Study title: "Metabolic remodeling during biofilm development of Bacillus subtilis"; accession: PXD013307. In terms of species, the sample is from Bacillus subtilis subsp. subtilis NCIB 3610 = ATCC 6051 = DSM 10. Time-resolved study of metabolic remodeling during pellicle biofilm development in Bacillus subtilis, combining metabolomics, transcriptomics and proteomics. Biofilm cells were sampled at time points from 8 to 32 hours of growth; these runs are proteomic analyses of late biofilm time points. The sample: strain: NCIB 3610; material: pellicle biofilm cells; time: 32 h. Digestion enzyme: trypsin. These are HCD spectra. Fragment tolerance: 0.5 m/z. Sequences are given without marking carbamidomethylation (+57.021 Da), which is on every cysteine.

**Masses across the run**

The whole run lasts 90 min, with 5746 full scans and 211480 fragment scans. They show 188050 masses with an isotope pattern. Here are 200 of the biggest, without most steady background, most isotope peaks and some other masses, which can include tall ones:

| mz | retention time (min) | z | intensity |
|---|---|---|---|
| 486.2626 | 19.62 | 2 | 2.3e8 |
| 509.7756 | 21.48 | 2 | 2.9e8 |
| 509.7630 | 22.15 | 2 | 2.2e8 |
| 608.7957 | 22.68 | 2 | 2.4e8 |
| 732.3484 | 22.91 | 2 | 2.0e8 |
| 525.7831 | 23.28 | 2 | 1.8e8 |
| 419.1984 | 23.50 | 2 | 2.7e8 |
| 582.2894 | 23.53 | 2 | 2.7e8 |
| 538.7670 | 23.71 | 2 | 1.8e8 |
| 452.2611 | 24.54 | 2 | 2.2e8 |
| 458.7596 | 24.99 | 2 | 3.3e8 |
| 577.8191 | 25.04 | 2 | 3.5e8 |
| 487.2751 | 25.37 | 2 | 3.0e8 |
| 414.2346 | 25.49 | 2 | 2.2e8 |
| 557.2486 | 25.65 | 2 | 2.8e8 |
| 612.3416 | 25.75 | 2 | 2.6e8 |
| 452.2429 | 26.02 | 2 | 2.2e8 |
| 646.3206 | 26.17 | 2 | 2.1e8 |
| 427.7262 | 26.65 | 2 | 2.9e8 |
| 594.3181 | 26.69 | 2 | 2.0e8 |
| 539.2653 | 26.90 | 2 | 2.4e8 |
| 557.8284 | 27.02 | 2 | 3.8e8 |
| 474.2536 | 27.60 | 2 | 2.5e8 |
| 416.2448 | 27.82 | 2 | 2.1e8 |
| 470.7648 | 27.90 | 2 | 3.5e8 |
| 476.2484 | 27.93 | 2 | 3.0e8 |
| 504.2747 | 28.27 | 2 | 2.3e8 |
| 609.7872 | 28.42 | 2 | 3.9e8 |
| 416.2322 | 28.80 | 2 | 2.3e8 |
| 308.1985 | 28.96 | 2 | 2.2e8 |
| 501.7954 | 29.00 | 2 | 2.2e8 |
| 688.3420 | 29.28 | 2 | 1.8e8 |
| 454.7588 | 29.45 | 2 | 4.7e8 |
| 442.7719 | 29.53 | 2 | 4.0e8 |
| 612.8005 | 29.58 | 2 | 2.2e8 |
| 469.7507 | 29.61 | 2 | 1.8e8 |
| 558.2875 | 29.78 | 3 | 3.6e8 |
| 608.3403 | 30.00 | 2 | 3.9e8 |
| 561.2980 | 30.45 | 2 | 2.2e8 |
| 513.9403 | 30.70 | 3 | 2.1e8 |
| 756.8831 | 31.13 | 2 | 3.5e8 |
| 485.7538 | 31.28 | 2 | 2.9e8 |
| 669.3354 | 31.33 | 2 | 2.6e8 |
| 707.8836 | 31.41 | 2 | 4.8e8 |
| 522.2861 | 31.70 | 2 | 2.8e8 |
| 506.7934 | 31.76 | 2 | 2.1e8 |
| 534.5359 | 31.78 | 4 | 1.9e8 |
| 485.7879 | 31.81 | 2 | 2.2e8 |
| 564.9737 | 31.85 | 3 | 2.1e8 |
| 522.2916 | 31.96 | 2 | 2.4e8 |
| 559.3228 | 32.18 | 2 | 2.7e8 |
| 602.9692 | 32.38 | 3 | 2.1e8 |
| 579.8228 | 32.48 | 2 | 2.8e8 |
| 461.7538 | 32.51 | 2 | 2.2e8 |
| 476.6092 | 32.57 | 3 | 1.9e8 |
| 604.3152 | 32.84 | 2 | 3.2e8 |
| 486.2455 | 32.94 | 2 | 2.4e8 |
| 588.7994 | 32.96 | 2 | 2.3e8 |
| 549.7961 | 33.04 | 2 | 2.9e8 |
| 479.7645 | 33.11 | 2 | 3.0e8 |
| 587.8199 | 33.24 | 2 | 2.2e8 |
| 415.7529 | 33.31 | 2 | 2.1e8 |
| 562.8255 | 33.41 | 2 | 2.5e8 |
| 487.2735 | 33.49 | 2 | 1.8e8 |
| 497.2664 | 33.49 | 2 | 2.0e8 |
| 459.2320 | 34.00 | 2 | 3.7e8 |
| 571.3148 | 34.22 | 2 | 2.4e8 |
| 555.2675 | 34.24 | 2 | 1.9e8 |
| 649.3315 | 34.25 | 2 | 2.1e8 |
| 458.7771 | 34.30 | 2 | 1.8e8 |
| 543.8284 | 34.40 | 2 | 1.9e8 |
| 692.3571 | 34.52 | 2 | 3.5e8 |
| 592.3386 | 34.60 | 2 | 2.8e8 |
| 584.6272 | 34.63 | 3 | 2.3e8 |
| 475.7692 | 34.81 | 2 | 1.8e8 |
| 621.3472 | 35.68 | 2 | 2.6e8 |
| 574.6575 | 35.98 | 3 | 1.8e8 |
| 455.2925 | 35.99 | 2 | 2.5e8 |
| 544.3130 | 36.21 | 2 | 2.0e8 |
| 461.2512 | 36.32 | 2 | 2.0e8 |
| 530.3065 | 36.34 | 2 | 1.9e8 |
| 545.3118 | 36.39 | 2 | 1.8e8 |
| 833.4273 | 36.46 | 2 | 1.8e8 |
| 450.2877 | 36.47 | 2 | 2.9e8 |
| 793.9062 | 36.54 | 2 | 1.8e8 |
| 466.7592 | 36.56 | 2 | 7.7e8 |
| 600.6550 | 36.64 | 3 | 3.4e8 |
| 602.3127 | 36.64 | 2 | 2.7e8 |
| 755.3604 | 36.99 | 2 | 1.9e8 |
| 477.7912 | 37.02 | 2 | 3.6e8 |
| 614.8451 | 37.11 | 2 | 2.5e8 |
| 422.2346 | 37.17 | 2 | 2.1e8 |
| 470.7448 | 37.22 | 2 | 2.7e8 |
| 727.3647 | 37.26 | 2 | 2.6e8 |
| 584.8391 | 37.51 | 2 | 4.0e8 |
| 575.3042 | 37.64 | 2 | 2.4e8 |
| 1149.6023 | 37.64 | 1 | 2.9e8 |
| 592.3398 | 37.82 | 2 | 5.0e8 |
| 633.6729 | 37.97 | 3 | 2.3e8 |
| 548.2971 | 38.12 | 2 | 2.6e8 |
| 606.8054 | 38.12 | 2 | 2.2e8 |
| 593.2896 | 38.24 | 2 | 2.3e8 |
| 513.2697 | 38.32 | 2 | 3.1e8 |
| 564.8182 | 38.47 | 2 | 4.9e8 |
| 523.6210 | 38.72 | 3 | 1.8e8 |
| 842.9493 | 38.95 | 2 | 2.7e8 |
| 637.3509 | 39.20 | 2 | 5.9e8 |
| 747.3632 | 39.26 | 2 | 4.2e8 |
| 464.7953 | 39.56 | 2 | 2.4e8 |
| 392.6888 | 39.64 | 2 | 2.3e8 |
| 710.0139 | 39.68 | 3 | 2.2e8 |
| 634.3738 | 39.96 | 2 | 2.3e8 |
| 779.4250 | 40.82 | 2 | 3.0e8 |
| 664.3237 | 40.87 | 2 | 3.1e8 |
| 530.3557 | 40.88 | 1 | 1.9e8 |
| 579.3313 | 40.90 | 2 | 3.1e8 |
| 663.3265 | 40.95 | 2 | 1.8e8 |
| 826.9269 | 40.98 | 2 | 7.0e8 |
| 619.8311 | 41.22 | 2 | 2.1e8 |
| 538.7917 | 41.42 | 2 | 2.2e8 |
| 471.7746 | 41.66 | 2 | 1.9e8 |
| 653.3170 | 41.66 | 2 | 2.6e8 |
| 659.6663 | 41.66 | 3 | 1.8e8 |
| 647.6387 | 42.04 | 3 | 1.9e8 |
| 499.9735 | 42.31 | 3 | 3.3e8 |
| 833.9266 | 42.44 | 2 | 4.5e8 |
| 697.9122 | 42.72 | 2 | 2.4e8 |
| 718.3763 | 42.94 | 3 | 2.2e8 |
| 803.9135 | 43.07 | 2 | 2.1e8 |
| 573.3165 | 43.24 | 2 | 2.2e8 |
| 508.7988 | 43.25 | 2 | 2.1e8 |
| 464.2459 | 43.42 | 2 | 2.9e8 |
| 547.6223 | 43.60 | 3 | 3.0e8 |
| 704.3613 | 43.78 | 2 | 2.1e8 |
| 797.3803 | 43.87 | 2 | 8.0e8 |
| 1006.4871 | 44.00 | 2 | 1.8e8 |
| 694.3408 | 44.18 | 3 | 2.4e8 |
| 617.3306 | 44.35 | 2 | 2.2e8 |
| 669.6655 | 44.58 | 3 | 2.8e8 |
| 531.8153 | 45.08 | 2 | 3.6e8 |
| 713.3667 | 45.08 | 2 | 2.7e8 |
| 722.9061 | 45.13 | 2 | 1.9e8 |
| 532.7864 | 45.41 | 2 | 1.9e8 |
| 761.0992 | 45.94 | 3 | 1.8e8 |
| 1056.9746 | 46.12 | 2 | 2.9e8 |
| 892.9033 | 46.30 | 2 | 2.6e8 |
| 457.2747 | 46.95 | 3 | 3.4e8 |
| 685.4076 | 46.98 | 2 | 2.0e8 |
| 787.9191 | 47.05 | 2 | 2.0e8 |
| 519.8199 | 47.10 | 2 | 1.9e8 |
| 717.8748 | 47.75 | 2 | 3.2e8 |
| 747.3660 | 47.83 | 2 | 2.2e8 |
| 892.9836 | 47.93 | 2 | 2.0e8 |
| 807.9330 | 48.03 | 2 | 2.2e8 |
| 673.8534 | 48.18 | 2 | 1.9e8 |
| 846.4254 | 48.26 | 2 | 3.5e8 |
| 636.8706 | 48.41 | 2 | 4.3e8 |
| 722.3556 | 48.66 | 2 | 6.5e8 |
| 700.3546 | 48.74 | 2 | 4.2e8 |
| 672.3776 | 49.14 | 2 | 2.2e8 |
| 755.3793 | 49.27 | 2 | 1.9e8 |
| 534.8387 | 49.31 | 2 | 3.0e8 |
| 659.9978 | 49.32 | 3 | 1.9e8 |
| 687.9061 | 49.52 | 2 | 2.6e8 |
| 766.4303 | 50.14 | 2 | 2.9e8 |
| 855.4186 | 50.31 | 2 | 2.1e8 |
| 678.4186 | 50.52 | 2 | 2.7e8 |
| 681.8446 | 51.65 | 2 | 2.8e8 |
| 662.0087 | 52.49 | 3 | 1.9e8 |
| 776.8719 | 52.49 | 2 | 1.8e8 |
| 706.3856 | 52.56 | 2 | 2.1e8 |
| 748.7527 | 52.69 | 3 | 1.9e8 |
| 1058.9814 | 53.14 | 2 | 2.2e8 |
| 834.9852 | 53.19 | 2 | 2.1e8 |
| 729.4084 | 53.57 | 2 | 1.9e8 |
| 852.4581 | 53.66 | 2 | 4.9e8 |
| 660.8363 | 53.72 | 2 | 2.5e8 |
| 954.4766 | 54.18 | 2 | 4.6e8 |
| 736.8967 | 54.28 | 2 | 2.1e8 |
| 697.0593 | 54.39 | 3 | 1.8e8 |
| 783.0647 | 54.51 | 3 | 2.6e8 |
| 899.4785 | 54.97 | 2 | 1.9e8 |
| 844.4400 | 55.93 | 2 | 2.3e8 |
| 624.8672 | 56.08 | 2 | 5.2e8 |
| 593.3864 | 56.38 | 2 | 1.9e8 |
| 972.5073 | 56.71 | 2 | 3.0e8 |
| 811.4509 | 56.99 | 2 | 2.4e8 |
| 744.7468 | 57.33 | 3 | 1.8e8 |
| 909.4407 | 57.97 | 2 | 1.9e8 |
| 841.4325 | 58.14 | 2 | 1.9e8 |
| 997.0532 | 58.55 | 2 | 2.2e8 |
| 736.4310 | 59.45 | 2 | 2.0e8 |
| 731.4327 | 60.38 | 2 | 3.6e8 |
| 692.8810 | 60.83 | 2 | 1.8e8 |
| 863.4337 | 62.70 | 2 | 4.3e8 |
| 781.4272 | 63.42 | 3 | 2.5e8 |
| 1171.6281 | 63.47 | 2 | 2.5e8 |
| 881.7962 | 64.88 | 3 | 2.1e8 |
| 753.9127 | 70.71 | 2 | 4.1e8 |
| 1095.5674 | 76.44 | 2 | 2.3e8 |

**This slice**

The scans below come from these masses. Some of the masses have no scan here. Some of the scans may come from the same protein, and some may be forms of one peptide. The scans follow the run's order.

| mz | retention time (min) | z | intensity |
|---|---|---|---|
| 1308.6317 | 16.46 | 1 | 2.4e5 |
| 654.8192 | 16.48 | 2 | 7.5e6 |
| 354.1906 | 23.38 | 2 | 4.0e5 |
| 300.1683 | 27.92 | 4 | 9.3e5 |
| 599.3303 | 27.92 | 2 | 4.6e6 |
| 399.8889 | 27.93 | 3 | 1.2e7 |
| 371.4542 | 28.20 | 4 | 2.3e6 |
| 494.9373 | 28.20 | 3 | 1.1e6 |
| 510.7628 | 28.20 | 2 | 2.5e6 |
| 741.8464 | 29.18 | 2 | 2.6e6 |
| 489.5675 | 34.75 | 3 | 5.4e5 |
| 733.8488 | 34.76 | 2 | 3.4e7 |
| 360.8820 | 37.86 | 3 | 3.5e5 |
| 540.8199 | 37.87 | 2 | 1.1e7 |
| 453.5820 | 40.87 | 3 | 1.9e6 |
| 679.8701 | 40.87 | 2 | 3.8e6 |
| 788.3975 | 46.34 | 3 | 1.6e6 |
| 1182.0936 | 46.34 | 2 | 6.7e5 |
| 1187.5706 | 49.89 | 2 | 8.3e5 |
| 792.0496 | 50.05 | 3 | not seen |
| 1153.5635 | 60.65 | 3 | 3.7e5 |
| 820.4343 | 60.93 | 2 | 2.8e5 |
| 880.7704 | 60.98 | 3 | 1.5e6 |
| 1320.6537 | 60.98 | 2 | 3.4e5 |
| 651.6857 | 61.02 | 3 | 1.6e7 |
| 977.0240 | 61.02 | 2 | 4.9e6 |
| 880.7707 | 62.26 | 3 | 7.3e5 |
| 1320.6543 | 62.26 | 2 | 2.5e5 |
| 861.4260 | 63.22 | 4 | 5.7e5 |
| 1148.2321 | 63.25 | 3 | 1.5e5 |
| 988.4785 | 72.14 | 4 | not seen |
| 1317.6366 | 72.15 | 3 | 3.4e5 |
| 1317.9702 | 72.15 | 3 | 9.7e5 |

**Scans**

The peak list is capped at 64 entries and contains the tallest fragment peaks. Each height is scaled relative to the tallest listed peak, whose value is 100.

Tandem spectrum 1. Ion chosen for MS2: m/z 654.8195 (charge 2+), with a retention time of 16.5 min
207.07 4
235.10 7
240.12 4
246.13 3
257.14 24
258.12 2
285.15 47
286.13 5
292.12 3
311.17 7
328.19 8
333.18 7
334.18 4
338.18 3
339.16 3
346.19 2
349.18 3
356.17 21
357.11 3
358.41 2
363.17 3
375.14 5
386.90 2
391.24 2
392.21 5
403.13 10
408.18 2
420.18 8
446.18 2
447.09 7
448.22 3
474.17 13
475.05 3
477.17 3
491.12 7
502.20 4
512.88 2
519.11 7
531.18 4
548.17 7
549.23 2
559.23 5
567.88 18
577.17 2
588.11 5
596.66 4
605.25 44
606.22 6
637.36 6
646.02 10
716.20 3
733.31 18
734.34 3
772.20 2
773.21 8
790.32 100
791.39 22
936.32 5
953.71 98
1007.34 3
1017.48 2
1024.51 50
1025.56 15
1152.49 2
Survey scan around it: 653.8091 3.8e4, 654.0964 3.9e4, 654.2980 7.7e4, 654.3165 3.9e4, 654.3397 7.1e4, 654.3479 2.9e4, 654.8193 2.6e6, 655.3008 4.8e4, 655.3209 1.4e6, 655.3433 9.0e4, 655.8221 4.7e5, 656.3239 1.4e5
Assigned peaks:
246.13: y2
333.18: y3
447.09: y4
605.25: y6
733.31: y7
790.32: y8
477.17: y9 2+
1024.51: y10
1152.49: y11
285.15: b3
356.17: b4
519.11: b5
531.18: y5-NH3
716.20: y7-NH3
773.21: y8-NH3
936.32: y9-NH3
1007.34: y10-NH3
567.88: y11-H2O 2+
338.18: b4-H2O
339.16: b4-NH3
502.20: b5-NH3
559.23: b6-NH3
257.14: a3
328.19: a4
491.12: a5
646.02: p-H2O 2+
357.11: b4 M+1
606.22: y6 M+1
734.34: y7 M+1
791.39: y8 M+1
1025.56: y10 M+1
Proposed peptide: VGQAYGQGTNSAR 0.99

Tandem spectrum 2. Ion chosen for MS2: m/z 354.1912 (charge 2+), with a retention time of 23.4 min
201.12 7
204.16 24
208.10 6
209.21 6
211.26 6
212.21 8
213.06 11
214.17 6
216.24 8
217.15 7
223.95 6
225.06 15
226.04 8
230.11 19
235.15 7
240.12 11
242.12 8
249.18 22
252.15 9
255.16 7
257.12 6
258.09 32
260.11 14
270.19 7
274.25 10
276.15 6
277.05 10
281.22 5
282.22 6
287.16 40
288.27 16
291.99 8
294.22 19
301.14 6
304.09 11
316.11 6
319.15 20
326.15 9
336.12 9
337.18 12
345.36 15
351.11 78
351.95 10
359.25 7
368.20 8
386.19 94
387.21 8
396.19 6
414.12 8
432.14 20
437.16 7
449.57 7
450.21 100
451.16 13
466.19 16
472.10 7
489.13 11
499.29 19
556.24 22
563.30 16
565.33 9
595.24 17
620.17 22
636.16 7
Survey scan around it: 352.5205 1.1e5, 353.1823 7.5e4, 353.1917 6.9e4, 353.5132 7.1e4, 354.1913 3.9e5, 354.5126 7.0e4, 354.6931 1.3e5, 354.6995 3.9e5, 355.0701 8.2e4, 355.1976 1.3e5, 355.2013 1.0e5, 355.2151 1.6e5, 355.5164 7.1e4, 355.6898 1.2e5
Assigned peaks:
294.22: y2
351.11: y3
450.21: y4
563.30: y5
620.17: y6
258.09: b3
414.12: b5
276.15: y2-H2O
277.05: y2-NH3
240.12: b3-H2O
396.19: b5-H2O
230.11: a3
345.36: p-H2O 2+
351.95: y3 M+1
451.16: y4 M+1
Proposed peptide: SGIVGM(ox)K 0.99

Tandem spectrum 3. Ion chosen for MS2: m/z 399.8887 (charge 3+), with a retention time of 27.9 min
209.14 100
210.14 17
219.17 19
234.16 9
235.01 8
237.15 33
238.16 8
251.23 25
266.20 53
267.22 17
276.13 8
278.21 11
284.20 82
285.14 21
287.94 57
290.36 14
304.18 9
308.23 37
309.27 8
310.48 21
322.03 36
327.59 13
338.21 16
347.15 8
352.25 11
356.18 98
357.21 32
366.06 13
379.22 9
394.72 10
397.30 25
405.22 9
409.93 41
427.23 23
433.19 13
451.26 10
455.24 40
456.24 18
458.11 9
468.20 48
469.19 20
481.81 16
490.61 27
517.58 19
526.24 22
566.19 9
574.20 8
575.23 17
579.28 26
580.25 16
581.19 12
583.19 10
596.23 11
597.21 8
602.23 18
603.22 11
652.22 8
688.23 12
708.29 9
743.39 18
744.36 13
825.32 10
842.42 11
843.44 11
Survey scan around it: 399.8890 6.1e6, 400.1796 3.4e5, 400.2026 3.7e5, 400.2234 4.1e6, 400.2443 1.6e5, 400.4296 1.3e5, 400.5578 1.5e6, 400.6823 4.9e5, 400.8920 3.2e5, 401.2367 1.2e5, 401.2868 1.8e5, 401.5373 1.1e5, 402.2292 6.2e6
Assigned peaks:
284.20: y2
397.30: y3
468.20: y4
743.39: y6
842.42: y7
219.17: b2
356.18: b3
455.24: b4
602.23: b5
266.20: y2-H2O
379.22: y3-H2O
451.26: y4-NH3
338.21: b3-H2O
427.23: a4
526.24: b9 2+ or y9 2+
357.21: b3 M+1
469.19: y4 M+1
Proposed peptide: FAHVFQAIHK 0.99

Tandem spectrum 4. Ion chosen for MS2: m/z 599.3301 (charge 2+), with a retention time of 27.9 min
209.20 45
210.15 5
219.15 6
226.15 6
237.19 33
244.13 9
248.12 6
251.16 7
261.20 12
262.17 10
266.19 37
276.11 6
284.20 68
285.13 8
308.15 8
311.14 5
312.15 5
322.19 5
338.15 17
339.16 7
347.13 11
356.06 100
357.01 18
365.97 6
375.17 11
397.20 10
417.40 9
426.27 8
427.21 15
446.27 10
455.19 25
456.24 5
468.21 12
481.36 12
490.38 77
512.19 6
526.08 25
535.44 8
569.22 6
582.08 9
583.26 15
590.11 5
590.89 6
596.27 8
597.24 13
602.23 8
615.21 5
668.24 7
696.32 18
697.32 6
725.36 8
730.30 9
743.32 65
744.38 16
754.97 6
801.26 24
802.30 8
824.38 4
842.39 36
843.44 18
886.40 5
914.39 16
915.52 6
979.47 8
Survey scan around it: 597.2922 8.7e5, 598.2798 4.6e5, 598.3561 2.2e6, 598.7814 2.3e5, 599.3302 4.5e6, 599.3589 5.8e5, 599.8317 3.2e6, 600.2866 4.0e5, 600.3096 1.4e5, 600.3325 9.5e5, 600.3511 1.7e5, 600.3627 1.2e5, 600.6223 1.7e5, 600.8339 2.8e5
The same neutral mass as scan 3, at another charge and at about the same time. Shared peaks include that scan's b3, b4, b5, y2, y3, y4, y6 and y7.
Assigned peaks:
284.20: y2
397.20: y3
468.21: y4
596.27: y5
743.32: y6
842.39: y7
979.47: y8
490.38: y8 2+
219.15: b2
356.06: b3
455.19: b4
602.23: b5
730.30: b6
801.26: b7
914.39: b8
266.19: y2-H2O
725.36: y6-H2O
824.38: y7-H2O
338.15: b3-H2O
427.21: a4
886.40: a8
357.01: b3 M+1
456.24: b4 M+1
744.38: y6 M+1
802.30: b7 M+1
843.44: y7 M+1
915.52: b8 M+1
Proposed peptide: FAHVFQAIHK 0.99

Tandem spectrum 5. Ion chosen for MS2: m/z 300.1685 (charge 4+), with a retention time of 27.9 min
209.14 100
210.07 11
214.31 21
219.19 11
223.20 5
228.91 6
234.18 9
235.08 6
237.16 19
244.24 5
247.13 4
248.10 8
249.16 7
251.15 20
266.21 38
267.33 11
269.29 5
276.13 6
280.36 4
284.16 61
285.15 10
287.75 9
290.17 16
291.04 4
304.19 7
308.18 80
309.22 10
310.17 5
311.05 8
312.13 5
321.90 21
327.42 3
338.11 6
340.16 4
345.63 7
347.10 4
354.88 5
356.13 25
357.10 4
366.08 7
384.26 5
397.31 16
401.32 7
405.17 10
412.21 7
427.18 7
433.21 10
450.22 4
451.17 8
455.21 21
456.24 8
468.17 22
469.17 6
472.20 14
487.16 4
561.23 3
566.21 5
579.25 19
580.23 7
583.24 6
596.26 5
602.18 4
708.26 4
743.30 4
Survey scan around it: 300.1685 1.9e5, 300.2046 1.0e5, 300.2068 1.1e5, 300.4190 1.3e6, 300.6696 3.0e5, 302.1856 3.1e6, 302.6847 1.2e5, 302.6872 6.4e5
The same neutral mass as scan 3, in a different charge state and at about the same time. Shared peaks include that scan's b2, b3, b4, y2, y3 and y4.
Assigned peaks:
284.16: y2
397.31: y3
468.17: y4
596.26: y5
219.19: b2
356.13: b3
455.21: b4
266.21: y2-H2O
450.22: y4-H2O
338.11: b3-H2O
357.10: b3 M+1
456.24: b4 M+1
469.17: y4 M+1
Proposed peptide: FAHVFQAIHK 0.99

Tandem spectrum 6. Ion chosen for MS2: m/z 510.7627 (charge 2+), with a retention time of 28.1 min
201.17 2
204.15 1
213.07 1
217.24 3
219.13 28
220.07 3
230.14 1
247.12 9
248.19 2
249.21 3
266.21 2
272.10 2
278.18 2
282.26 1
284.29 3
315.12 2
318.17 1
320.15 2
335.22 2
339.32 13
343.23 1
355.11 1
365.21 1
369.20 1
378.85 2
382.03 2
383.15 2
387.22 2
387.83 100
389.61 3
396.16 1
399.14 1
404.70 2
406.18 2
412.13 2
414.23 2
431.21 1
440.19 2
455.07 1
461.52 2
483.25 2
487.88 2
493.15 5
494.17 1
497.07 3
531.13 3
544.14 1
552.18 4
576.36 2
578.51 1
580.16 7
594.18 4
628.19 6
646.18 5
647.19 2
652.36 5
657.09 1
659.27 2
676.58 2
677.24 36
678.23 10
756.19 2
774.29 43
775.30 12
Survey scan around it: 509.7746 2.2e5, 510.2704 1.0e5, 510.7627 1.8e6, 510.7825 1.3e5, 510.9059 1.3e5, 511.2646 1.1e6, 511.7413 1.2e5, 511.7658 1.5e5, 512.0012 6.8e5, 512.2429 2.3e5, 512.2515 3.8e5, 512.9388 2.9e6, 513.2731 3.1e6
Assigned peaks:
335.22: y3
493.15: y5
580.16: y6
677.24: y7
339.32: y7 2+
774.29: y8
387.83: y8 2+
247.12: b2
659.27: y7-H2O
219.13: a2
494.17: y5 M+1
678.23: y7 M+1
775.30: y8 M+1
Proposed peptide: VFPPSSAGMK 0.99

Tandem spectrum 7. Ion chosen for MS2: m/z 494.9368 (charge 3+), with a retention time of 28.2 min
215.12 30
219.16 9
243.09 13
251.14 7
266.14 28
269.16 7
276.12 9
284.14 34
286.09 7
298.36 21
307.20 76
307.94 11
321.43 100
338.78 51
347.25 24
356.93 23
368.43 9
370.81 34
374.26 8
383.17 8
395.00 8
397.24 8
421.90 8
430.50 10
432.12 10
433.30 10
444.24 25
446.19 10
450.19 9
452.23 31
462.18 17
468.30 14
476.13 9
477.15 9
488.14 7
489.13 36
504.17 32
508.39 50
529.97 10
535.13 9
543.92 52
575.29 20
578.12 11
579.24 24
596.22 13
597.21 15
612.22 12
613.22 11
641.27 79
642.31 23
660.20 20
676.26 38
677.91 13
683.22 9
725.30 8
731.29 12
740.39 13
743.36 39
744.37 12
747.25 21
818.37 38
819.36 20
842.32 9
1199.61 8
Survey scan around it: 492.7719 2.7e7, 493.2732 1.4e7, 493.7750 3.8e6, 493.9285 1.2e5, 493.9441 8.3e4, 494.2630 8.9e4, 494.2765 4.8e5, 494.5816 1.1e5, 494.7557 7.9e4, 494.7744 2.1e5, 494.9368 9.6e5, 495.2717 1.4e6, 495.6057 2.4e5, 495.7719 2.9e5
Relative to scan 4, the neutral mass is about 285.14 Da heavier. Shared peaks include that scan's y2, y3, y4, y5, y6 and y7. Shifted by that mass: that scan's b2 to 504.17 (b4 here), b3 to 641.27 (b5 here), b4 to 740.39 (b6 here), b8 to 1199.61 (b10 here).
Assigned peaks:
284.14: y2
397.24: y3
468.30: y4
596.22: y5
743.36: y6
842.32: y7
421.90: y7 2+
452.23: y11 3+
286.09: b2
433.30: b3
504.17: b4
641.27: b5
321.43: b5 2+
740.39: b6
370.81: b6 2+
444.24: b7 2+
508.39: b8 2+
543.92: b9 2+
1199.61: b10
266.14: y2-H2O
450.19: y4-H2O
579.24: y5-NH3
269.16: b2-NH3
489.13: p-H2O 3+
642.31: b5 M+1
744.37: y6 M+1
Proposed peptide: ERFAHVFQAIHK 0.99

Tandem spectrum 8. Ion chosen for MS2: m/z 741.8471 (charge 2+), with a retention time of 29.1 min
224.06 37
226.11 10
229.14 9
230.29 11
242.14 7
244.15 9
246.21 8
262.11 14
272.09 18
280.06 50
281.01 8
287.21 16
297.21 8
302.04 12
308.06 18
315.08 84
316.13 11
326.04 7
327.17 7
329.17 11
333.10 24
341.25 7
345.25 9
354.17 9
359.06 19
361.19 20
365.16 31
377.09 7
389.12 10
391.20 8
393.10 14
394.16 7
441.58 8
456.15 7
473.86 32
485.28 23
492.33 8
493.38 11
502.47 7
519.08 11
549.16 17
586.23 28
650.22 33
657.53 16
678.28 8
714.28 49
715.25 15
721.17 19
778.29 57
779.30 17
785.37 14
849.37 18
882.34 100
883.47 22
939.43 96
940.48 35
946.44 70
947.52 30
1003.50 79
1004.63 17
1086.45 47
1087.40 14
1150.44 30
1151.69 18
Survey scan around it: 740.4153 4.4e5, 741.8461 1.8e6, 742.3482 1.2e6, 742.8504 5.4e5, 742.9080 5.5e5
Assigned peaks:
246.21: y2
393.10: y3
492.33: y4
549.16: y5
650.22: y6
721.17: y7
361.19: y7 2+
778.29: y8
849.37: y9
946.44: y10
473.86: y10 2+
1003.50: y11
502.47: y11 2+
1150.44: y12
333.10: b3
229.14: y2-NH3
493.38: y11-H2O 2+
315.08: b3-H2O
519.08: b5-H2O
779.30: y8 M+1
947.52: y10 M+1
1004.63: y11 M+1
Proposed peptide: ATCFGPAGATGVM(ox)AR 0.99

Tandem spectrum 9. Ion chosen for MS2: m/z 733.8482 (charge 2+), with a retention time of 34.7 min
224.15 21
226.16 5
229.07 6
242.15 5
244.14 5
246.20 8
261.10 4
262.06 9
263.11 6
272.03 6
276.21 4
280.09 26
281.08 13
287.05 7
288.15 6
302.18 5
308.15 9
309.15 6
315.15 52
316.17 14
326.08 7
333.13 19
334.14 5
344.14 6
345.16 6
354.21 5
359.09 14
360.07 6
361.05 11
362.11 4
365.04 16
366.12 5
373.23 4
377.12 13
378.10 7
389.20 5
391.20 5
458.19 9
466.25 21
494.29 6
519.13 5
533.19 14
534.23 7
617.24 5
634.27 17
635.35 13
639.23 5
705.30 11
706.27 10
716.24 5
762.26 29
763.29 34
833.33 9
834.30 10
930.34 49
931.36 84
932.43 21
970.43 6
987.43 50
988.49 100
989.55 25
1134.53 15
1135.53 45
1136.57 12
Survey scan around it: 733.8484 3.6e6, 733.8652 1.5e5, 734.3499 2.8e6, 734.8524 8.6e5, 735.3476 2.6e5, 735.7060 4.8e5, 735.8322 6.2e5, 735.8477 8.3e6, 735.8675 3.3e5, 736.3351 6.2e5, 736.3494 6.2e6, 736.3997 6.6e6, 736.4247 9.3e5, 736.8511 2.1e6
Against scan 8, this peptide measures about 16.00 Da lighter. Recurring here: that scan's b3 and y2. Moved by the same mass: that scan's y3 to 377.12, y5 to 533.19, y7 to 705.30, y10 to 930.34, y11 to 987.43.
Assigned peaks:
246.20: y2
377.12: y3
533.19: y5
705.30: y7
930.34: y10
987.43: y11
494.29: y11 2+
1134.53: y12
333.13: b3
229.07: y2-NH3
359.09: y3-H2O
458.19: y4-H2O
617.24: y6-NH3
970.43: y11-NH3
315.15: b3-H2O
519.13: b5-H2O
634.27: y6 or b6
762.26: b8 or y8
833.33: y9 or b9
534.23: y5 M+1
Proposed peptide: ATCFGPAGATGVMAR 0.99

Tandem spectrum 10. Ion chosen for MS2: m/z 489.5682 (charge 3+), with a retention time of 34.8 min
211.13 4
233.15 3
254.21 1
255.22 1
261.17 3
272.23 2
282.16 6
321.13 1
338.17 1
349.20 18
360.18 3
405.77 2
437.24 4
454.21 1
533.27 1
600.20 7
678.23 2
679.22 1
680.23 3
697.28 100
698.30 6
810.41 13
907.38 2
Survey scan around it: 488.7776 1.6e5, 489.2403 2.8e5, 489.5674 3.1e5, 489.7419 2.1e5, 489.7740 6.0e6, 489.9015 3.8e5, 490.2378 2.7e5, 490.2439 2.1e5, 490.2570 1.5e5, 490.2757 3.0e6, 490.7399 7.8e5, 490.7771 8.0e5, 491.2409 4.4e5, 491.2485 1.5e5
Assigned peaks:
533.27: y5
360.18: y3-NH3
Proposed peptide: ATCFGPAGATGVMAR 0.60

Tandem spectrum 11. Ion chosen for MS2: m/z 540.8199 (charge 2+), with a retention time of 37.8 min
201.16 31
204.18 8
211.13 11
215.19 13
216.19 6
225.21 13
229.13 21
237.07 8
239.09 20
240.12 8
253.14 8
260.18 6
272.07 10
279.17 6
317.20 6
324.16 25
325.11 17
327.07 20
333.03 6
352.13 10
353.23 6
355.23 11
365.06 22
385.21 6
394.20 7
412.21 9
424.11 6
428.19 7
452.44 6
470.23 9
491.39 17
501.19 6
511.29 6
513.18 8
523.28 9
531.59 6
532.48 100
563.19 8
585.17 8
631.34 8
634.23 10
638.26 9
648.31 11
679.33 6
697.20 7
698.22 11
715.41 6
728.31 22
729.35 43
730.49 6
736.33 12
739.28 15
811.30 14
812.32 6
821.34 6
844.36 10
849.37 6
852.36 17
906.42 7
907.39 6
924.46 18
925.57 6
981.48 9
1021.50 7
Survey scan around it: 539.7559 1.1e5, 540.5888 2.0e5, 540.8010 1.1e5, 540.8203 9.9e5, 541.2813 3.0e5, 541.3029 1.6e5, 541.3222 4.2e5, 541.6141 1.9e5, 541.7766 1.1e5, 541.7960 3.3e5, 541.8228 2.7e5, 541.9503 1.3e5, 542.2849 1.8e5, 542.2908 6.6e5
Assigned peaks:
501.19: y5
648.31: y6
811.30: y7
924.46: y8
679.33: b5
736.33: b6
849.37: b7
906.42: b8
327.07: y3-H2O
385.21: y4-NH3
631.34: y6-NH3
253.14: b2-NH3
563.19: b4-NH3
812.32: y7 M+1
925.57: y8 M+1
Proposed peptide: RIYFVGLGR 0.99

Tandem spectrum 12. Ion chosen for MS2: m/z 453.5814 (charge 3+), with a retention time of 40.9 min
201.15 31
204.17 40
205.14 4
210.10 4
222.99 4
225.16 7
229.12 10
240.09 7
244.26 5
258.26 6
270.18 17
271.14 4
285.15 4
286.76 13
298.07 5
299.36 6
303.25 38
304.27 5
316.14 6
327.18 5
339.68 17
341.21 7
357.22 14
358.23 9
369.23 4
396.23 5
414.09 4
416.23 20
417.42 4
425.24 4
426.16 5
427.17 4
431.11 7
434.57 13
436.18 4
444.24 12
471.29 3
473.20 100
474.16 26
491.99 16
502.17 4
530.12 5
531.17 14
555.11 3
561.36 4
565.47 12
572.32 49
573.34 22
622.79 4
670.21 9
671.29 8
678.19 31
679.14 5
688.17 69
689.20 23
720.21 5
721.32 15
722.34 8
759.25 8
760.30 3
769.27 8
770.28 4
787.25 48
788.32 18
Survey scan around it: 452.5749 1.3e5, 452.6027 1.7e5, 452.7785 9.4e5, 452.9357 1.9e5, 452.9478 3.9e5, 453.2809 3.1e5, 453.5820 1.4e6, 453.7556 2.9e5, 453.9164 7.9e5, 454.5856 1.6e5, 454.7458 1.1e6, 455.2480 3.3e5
Assigned peaks:
204.17: y2
303.25: y3
416.23: y4
473.20: y5
572.32: y6
286.76: y6 2+
444.24: b3
688.17: b5
787.25: b6
285.15: y3-H2O
240.09: b2-H2O
426.16: b3-H2O
670.21: b5-H2O
769.27: b6-H2O or y8-NH3
417.42: y4 M+1
474.16: y5 M+1
689.20: b5 M+1
788.32: b6 M+1
Proposed peptide: KEWEDVVGLVGK 0.99

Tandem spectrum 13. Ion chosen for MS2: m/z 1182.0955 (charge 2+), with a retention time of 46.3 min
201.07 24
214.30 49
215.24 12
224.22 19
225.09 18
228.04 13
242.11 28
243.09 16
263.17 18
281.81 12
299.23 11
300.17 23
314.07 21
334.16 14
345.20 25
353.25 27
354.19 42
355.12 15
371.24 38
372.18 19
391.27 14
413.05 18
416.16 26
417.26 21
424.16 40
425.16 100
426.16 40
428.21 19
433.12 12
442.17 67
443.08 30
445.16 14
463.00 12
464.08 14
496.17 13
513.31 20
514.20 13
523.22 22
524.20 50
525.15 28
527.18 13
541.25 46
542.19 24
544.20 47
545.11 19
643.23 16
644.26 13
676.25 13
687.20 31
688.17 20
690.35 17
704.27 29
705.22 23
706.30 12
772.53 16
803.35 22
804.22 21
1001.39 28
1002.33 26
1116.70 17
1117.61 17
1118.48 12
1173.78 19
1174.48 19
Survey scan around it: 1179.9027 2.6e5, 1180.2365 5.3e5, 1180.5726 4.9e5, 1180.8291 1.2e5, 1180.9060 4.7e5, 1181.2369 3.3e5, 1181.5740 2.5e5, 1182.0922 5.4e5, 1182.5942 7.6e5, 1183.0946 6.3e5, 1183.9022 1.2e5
Assigned peaks:
345.20: y3
416.16: y4
544.20: y5
643.23: y6
1001.39: y9
242.11: b2
371.24: b3
442.17: b4
541.25: b5
704.27: b6
803.35: b7
527.18: y5-NH3
354.19: b3-NH3
424.16: b4-H2O
425.16: b4-NH3
523.22: b5-H2O
524.20: b5-NH3
687.20: b6-NH3
513.31: a5
676.25: a6
426.16: b4-NH3 M+1
545.11: y5 M+1
Proposed peptide: QIEAVYVVTDEDTQEVQAGLR 0.99

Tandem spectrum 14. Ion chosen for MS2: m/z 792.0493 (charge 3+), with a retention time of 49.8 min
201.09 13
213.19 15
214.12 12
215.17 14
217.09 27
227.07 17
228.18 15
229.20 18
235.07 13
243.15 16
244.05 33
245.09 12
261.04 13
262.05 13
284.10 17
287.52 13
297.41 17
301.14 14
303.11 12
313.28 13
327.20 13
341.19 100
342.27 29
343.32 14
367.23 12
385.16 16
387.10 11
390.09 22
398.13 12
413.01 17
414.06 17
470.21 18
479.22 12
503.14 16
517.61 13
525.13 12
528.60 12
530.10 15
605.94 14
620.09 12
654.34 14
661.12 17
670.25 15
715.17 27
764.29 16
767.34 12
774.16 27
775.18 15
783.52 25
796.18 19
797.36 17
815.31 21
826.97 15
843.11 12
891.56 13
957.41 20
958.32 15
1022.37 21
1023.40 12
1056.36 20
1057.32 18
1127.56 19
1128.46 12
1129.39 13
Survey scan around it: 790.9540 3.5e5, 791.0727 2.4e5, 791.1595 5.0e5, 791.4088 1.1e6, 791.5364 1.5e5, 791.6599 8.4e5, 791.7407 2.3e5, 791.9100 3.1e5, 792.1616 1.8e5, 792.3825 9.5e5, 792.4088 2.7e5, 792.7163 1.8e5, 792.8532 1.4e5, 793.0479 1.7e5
Assigned peaks:
244.05: y2
341.19: y3
470.21: y4
715.17: y7
957.41: y9
479.22: y9 2+
1056.36: y10
1127.56: y11
217.09: b2
227.07: y2-NH3
958.32: y9 M+1
1128.46: y11 M+1
Proposed peptide: SEMEELGMGGILAVNQGSTEPPK 0.90

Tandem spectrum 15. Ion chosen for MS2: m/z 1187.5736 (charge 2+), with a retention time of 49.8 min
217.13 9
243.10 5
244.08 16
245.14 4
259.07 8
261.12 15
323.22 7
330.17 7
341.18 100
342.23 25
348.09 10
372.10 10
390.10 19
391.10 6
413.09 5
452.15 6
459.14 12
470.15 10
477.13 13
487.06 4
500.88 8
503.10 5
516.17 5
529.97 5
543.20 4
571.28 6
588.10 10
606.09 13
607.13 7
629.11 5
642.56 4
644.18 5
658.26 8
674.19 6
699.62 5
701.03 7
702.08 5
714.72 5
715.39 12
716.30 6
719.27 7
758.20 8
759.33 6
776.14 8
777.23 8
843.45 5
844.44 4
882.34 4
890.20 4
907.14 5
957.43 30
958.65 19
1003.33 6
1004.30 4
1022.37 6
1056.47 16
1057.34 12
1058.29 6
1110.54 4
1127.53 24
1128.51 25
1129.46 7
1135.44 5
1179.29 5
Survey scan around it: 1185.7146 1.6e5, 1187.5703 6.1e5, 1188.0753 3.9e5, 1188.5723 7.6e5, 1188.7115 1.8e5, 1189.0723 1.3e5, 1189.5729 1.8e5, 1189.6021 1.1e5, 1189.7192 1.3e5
Same neutral mass as scan 14, in a different charge state and at about the same time. Shared peaks include that scan's b2, y2, y3, y4, y7, y9, y10 and y11.
Assigned peaks:
244.08: y2
341.18: y3
470.15: y4
571.28: y5
658.26: y6
715.39: y7
843.45: y8
957.43: y9
1056.47: y10
1127.53: y11
217.13: b2
348.09: b3
477.13: b4
606.09: b5
719.27: b6
776.14: b7
323.22: y3-H2O
452.15: y4-H2O
1110.54: y11-NH3
330.17: b3-H2O
459.14: b4-H2O
588.10: b5-H2O
758.20: b7-H2O
1003.33: b10-H2O
607.13: b5 M+1
716.30: y7 M+1
1057.34: y10 M+1
Proposed peptide: SEMEELGMGGILAVNQGSTEPPK 0.99

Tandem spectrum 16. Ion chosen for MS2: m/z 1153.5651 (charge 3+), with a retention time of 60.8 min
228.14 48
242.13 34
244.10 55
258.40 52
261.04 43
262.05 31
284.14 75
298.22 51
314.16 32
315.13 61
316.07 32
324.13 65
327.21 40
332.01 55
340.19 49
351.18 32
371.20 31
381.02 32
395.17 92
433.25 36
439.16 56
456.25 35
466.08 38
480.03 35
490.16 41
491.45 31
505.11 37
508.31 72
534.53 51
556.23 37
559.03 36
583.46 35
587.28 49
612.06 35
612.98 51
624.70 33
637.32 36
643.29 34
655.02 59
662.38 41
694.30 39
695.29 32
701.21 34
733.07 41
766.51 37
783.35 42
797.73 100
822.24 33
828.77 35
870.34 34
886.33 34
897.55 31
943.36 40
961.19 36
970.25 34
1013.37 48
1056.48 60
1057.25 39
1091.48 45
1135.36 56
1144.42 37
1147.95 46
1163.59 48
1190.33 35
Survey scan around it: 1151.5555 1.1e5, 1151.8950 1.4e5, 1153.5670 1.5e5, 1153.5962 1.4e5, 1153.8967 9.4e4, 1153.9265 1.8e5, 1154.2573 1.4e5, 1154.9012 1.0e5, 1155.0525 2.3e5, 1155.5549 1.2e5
Assigned peaks:
261.04: y2
433.25: y4
662.38: y7
324.13: b3
395.17: b4
508.31: b5
783.35: b8
1144.42: b11
1147.95: p-H2O 3+
Proposed peptide: EGHAIM(ox)AGTFLGEFAESTPWVHLDIAGTATANK 0.90

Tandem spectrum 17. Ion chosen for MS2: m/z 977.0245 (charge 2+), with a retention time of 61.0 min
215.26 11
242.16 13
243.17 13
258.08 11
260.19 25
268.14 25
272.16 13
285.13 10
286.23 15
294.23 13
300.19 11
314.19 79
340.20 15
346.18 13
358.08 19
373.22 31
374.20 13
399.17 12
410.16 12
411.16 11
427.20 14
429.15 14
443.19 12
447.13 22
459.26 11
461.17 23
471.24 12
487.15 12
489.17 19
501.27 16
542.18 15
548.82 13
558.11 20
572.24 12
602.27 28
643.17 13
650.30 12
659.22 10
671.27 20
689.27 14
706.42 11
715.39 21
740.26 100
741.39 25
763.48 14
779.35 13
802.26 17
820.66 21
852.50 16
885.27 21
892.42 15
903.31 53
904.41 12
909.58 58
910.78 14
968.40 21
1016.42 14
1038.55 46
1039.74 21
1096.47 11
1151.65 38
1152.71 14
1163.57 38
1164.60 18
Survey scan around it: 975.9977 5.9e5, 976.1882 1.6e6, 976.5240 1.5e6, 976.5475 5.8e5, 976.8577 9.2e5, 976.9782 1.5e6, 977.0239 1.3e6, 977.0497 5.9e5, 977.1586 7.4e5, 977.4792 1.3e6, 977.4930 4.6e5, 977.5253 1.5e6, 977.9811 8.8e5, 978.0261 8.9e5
Assigned peaks:
260.19: y2
373.22: y3
501.27: y4
602.27: y5
715.39: y6
852.50: y7
909.58: y8
1038.55: y9
1151.65: y10
706.42: y12 2+
314.19: b3
427.20: b4
542.18: b5
671.27: b6
802.26: b7
242.16: y2-H2O
243.17: y2-NH3
286.23: a3
399.17: a4
1016.42: a9
1039.74: y9 M+1
1152.71: y10 M+1
Proposed peptide: ALEIDEMLEGHLTQLLK 0.99

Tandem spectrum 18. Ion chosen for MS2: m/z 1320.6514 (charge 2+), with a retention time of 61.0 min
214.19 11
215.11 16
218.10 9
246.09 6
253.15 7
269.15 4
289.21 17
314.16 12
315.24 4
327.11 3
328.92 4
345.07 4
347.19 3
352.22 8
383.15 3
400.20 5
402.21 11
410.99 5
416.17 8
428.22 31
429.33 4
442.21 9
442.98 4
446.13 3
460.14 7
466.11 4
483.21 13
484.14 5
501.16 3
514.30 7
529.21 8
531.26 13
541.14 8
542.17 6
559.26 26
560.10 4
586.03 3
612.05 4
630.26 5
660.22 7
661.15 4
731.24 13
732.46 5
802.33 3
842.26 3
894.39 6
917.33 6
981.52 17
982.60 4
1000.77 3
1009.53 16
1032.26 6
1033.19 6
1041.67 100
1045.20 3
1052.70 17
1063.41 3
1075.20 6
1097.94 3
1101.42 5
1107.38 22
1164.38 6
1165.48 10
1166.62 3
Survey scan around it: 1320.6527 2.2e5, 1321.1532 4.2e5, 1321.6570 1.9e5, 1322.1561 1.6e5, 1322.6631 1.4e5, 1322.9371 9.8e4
Assigned peaks:
218.10: y2
289.21: y3
402.21: y4
531.26: y5
660.22: y6
731.24: y7
894.39: y8
981.52: y9
1165.48: y11
1041.67: y20 2+
1107.38: y21 2+
215.11: b2
314.16: b3
428.22: b4
559.26: b5
514.30: y5-NH3
541.14: b5-H2O
400.20: a4
429.33: b4 M+1
560.10: b5 M+1
982.60: y9 M+1
1166.62: y11 M+1
Proposed peptide: TLVNMPGNM(ox)LTATDLASYAEELAAK 0.99

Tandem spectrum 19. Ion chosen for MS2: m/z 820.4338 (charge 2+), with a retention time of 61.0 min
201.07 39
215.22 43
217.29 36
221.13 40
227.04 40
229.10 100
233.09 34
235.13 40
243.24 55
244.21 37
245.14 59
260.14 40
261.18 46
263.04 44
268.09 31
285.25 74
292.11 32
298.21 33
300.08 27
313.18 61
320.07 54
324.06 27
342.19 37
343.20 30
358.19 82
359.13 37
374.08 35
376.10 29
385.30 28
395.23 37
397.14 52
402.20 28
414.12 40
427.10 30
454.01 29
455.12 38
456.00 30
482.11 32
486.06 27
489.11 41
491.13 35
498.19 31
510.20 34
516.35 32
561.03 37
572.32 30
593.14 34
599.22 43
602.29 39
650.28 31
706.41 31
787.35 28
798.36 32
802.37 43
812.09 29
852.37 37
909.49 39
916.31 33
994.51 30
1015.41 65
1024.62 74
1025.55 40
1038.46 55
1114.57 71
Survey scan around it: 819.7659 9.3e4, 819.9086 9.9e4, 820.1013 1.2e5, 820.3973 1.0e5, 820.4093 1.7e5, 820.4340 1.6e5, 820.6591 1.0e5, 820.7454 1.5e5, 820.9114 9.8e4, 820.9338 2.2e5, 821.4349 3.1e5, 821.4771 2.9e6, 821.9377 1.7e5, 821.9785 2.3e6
Against scan 17, this peptide measures about 313.18 Da lighter. The peaks in common include that scan's y2, y5, y7, y8 and y12 2+. Moved by the same mass: that scan's b5 to 229.10 (b2 here), b6 to 358.19 (b3 here), b7 to 489.11 (b4 here).
Assigned peaks:
260.14: y2
602.29: y5
852.37: y7
909.49: y8
706.41: y12 2+
229.10: b2
358.19: b3
489.11: b4
201.07: a2
1038.46: y9 or b9
Proposed peptide: IDEMLEGHLTQLLK 0.90

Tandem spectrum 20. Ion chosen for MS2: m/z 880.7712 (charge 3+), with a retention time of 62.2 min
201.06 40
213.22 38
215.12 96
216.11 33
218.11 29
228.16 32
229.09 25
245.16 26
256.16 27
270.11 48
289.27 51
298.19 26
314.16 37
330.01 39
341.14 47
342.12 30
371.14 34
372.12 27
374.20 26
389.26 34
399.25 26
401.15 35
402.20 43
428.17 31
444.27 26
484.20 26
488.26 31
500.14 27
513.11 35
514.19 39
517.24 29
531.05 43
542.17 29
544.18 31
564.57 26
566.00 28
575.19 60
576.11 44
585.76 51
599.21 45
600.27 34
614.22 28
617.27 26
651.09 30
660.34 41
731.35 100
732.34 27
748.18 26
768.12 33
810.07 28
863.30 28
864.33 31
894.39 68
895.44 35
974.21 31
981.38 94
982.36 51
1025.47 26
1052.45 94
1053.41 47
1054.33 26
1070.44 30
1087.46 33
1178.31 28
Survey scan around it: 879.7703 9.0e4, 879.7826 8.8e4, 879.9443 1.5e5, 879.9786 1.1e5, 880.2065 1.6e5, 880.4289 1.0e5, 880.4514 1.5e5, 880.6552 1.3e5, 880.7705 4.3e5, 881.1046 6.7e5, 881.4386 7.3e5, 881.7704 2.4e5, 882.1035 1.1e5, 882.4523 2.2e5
Same neutral mass as scan 18, at another charge. A modification may sit on another residue here, which would move the fragments between the two sites. Shared peaks include that scan's b4, y2, y3, y4, y6, y7, y8 and y9.
Assigned peaks:
218.11: y2
289.27: y3
402.20: y4
660.34: y6
731.35: y7
894.39: y8
981.38: y9
1052.45: y10
215.12: b2
314.16: b3
428.17: b4
575.19: b5
1087.46: b10
1070.44: b10-NH3
732.34: y7 M+1
895.44: y8 M+1
982.36: y9 M+1
1053.41: y10 M+1
Proposed peptide: TLVNM(ox)PGNMLTATDLASYAEELAAK 0.70 / TLVNMPGNM(ox)LTATDLASYAEELAAK 0.25

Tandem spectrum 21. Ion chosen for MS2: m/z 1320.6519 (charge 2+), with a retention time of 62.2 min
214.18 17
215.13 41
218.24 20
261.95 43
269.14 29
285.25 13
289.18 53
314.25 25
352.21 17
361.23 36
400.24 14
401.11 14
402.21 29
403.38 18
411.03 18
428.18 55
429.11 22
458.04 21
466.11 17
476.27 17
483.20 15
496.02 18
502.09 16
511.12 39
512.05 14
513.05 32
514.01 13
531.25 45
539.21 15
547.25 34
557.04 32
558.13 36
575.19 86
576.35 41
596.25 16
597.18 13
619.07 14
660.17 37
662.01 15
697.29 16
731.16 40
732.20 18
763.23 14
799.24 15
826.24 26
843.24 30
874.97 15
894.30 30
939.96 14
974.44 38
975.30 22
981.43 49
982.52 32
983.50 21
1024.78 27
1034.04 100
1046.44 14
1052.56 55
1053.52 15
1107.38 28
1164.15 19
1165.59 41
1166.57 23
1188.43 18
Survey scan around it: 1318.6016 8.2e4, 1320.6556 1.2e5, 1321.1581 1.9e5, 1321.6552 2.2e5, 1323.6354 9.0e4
The same precursor as scan 18. A modification may sit on another residue here, which would move the fragments between the two sites. The peaks in common include that scan's y3, y4, y5, y6, y7, y8, y9 and y11.
Assigned peaks:
218.24: y2
289.18: y3
402.21: y4
531.25: y5
660.17: y6
731.16: y7
894.30: y8
981.43: y9
1052.56: y10
1165.59: y11
1164.15: y22 2+
215.13: b2
314.25: b3
428.18: b4
575.19: b5
843.24: b8
974.44: b9
1188.43: b11
411.03: b4-NH3
558.13: b5-NH3
826.24: b8-NH3
400.24: a4
547.25: a5
429.11: b4 M+1
576.35: b5 M+1
732.20: y7 M+1
975.30: b9 M+1
982.52: y9 M+1
1053.52: y10 M+1
1166.57: y11 M+1
Proposed peptide: TLVNM(ox)PGNMLTATDLASYAEELAAK 0.99

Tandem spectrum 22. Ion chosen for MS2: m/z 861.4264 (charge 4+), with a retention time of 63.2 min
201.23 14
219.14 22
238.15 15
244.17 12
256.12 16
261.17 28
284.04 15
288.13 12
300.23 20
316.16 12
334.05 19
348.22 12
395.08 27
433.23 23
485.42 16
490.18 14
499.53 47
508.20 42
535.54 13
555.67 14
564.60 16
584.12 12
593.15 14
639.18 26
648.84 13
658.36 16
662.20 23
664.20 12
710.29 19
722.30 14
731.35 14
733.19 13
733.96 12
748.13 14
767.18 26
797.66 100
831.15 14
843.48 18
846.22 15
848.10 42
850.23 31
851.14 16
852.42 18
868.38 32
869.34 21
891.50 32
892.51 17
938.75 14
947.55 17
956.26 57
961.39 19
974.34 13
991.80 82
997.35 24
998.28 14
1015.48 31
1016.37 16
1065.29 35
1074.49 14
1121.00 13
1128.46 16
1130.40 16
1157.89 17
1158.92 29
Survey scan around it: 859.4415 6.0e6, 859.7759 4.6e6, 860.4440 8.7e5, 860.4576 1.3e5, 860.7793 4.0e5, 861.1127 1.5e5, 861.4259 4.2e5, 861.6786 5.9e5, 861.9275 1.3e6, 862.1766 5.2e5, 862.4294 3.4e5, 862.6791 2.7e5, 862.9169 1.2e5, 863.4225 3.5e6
Relative to scan 16, the neutral mass is about 16.00 Da lighter. Shared peaks include that scan's b4, b5, y2, y4 and y7. Moved by the same mass: scan 16's b11 to 1128.46.
Assigned peaks:
261.17: y2
433.23: y4
662.20: y7
733.19: y8
846.22: y9
961.39: y10
1074.49: y11
797.66: y15 2+
848.10: y16 2+
891.50: y17 2+
956.26: y18 2+
991.80: y19 2+
1065.29: y20 2+
1157.89: y22 2+
395.08: b4
508.20: b5
639.18: b6
710.29: b7
868.38: b9
1015.48: b10
1128.46: b11
593.15: b12 2+
731.35: b14 2+
490.18: b5-H2O
997.35: b10-H2O
767.18: b8 or b15 2+
869.34: b9 M+1
998.28: b10-H2O M+1
1016.37: b10 M+1
Proposed peptide: EGHAIMAGTFLGEFAESTPWVHLDIAGTATANK 0.99

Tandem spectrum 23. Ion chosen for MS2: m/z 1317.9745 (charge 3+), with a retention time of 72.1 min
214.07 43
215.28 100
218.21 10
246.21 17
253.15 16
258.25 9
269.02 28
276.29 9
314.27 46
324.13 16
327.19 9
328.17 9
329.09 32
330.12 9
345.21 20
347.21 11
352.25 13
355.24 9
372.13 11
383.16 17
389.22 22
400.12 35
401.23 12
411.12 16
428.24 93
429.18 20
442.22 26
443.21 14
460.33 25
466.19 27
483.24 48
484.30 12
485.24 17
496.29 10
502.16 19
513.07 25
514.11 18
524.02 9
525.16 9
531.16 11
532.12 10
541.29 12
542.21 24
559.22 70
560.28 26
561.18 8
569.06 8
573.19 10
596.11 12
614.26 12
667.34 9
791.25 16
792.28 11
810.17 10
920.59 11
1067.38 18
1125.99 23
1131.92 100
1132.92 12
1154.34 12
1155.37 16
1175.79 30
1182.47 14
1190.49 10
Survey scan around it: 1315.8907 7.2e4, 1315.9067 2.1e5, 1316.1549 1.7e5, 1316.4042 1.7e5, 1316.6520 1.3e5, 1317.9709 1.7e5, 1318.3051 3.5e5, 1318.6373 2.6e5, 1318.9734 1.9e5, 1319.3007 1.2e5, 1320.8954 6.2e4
Assigned peaks:
276.29: y2
389.22: y3
502.16: y4
791.25: y6
920.59: y7
1067.38: y8
1182.47: y9
1190.49: y20 2+
1131.92: y30 3+
215.28: b2
314.27: b3
428.24: b4
559.22: b5
485.24: y4-NH3
411.12: b4-NH3
541.29: b5-H2O
542.21: b5-NH3
429.18: b4 M+1
560.28: b5 M+1
Proposed peptide: TLVNMPGNMLTATDLASYAEELAAKYDFECEILEK picked at isotope +1 0.80 / TLVNMPGN(deam)MLTATDLASYAEELAAKYDFECEILEK 0.05

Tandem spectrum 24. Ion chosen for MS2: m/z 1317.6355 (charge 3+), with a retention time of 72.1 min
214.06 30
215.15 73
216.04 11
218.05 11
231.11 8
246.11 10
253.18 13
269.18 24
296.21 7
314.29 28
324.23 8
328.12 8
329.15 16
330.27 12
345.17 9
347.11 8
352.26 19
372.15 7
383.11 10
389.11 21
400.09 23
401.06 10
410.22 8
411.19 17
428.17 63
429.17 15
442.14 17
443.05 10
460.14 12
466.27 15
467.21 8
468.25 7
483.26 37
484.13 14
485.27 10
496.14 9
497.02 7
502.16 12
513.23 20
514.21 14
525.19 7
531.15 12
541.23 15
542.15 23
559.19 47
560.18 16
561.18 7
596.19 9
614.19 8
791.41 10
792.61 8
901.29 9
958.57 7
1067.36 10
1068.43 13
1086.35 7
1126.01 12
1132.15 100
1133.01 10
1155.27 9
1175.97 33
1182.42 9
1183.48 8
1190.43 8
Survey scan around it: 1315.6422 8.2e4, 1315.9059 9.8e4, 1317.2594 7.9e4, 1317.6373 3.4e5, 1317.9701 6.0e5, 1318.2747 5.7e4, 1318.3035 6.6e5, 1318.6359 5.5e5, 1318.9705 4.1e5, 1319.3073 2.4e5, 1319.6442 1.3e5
Relative to scan 21, this peptide measures about 1310.60 Da heavier. The peaks in common include that scan's b2, b3 and b4.
Assigned peaks:
389.11: y3
502.16: y4
791.41: y6
1067.36: y8
1182.42: y9
1190.43: y20 2+
215.15: b2
314.29: b3
428.17: b4
559.19: b5
958.57: b9
372.15: y3-NH3
614.19: y5-NH3
296.21: b3-H2O
410.22: b4-H2O
411.19: b4-NH3
541.23: b5-H2O
542.15: b5-NH3
429.17: b4 M+1
560.18: b5 M+1
1183.48: y9 M+1
Proposed peptide: TLVNMPGNMLTATDLASYAEELAAKYDFECEILEK 0.90

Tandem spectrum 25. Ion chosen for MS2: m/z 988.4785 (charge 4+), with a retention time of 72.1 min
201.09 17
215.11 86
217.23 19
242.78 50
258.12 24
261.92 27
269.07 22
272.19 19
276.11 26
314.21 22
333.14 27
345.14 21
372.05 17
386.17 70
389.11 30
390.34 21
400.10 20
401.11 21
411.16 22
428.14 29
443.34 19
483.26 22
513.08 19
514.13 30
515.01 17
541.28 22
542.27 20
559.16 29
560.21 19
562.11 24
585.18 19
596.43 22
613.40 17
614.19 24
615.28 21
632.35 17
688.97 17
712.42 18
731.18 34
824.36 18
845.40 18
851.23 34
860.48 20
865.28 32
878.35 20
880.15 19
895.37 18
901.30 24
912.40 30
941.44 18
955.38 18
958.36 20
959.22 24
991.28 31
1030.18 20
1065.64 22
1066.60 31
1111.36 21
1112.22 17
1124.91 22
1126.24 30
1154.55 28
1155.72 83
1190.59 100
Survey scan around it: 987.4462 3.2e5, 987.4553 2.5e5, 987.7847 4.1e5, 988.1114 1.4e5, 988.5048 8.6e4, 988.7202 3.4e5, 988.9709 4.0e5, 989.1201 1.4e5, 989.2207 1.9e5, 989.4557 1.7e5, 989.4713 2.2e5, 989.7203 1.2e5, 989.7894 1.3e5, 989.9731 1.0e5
Same neutral mass as scan 24, at another charge and at about the same time. The peaks in common include scan 24's b2, b3, b4, b5, b9 and y3.
Assigned peaks:
276.11: y2
389.11: y3
215.11: b2
314.21: b3
428.14: b4
559.16: b5
958.36: b9
411.16: b4-NH3
541.28: b5-H2O
1154.55: y19 2+ or b11-H2O
Proposed peptide: TLVNMPGNMLTATDLASYAEELAAKYDFECEILEK 0.90

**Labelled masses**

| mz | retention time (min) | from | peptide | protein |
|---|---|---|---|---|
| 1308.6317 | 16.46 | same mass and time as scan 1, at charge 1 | VGQAYGQGTNSAR | pepA |
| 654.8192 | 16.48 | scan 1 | VGQAYGQGTNSAR | pepA |
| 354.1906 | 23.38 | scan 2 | SGIVGM(ox)K | pepA |
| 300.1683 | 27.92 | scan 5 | FAHVFQAIHK | pepA |
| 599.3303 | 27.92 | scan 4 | FAHVFQAIHK | pepA |
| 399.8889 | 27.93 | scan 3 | FAHVFQAIHK | pepA |
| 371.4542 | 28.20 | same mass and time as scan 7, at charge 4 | ERFAHVFQAIHK | pepA |
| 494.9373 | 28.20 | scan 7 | ERFAHVFQAIHK | pepA |
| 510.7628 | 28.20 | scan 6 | VFPPSSAGMK | pepA |
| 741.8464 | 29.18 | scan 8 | ATCFGPAGATGVM(ox)AR | pepA |
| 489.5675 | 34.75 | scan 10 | ATCFGPAGATGVMAR (uncertain) | pepA, if the peptide is right |
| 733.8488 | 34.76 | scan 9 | ATCFGPAGATGVMAR | pepA |
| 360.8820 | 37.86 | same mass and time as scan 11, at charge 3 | RIYFVGLGR | pepA |
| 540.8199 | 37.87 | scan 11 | RIYFVGLGR | pepA |
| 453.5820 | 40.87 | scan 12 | KEWEDVVGLVGK | pepA |
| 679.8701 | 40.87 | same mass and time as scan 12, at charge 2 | KEWEDVVGLVGK | pepA |
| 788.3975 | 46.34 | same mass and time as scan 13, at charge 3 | QIEAVYVVTDEDTQEVQAGLR | pepA |
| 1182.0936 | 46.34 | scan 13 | QIEAVYVVTDEDTQEVQAGLR | pepA |
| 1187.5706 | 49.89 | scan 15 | SEMEELGMGGILAVNQGSTEPPK | pepA |
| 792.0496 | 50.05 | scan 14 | SEMEELGMGGILAVNQGSTEPPK | pepA |
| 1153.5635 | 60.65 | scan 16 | EGHAIM(ox)AGTFLGEFAESTPWVHLDIAGTATANK | pepA |
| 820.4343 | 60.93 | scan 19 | IDEMLEGHLTQLLK | pepA |
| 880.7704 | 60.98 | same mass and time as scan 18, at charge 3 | TLVNMPGNM(ox)LTATDLASYAEELAAK | pepA |
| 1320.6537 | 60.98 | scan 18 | TLVNMPGNM(ox)LTATDLASYAEELAAK | pepA |
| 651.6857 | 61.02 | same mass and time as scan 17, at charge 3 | ALEIDEMLEGHLTQLLK | pepA |
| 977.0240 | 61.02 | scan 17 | ALEIDEMLEGHLTQLLK | pepA |
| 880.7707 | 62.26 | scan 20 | TLVNM(ox)PGNMLTATDLASYAEELAAK (site uncertain) | pepA |
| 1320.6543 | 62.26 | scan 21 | TLVNM(ox)PGNMLTATDLASYAEELAAK | pepA |
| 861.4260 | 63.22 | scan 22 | EGHAIMAGTFLGEFAESTPWVHLDIAGTATANK | pepA |
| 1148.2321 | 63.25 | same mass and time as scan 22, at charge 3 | EGHAIMAGTFLGEFAESTPWVHLDIAGTATANK | pepA |
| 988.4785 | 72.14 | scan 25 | TLVNMPGNMLTATDLASYAEELAAKYDFECEILEK | pepA |
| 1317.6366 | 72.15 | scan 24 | TLVNMPGNMLTATDLASYAEELAAKYDFECEILEK | pepA |
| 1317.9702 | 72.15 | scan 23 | TLVNMPGNMLTATDLASYAEELAAKYDFECEILEK picked at isotope +1 (uncertain) | pepA |

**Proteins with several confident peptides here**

- Scans 1, 2, 3, 4, 5, 6, 7, 8, 9, 11, 12, 13, 14, 15, 16, 17, 18, 19, 20, 21, 22, 23, 24 and 25: 15 peptides of Probable cytosol aminopeptidase (pepA, O32106). These scans cover residues 28-44, 58-76, 87-98, 149-240, 250-261, 276-282 and 436-483 of its 500 residues. Scan 10 may belong here too.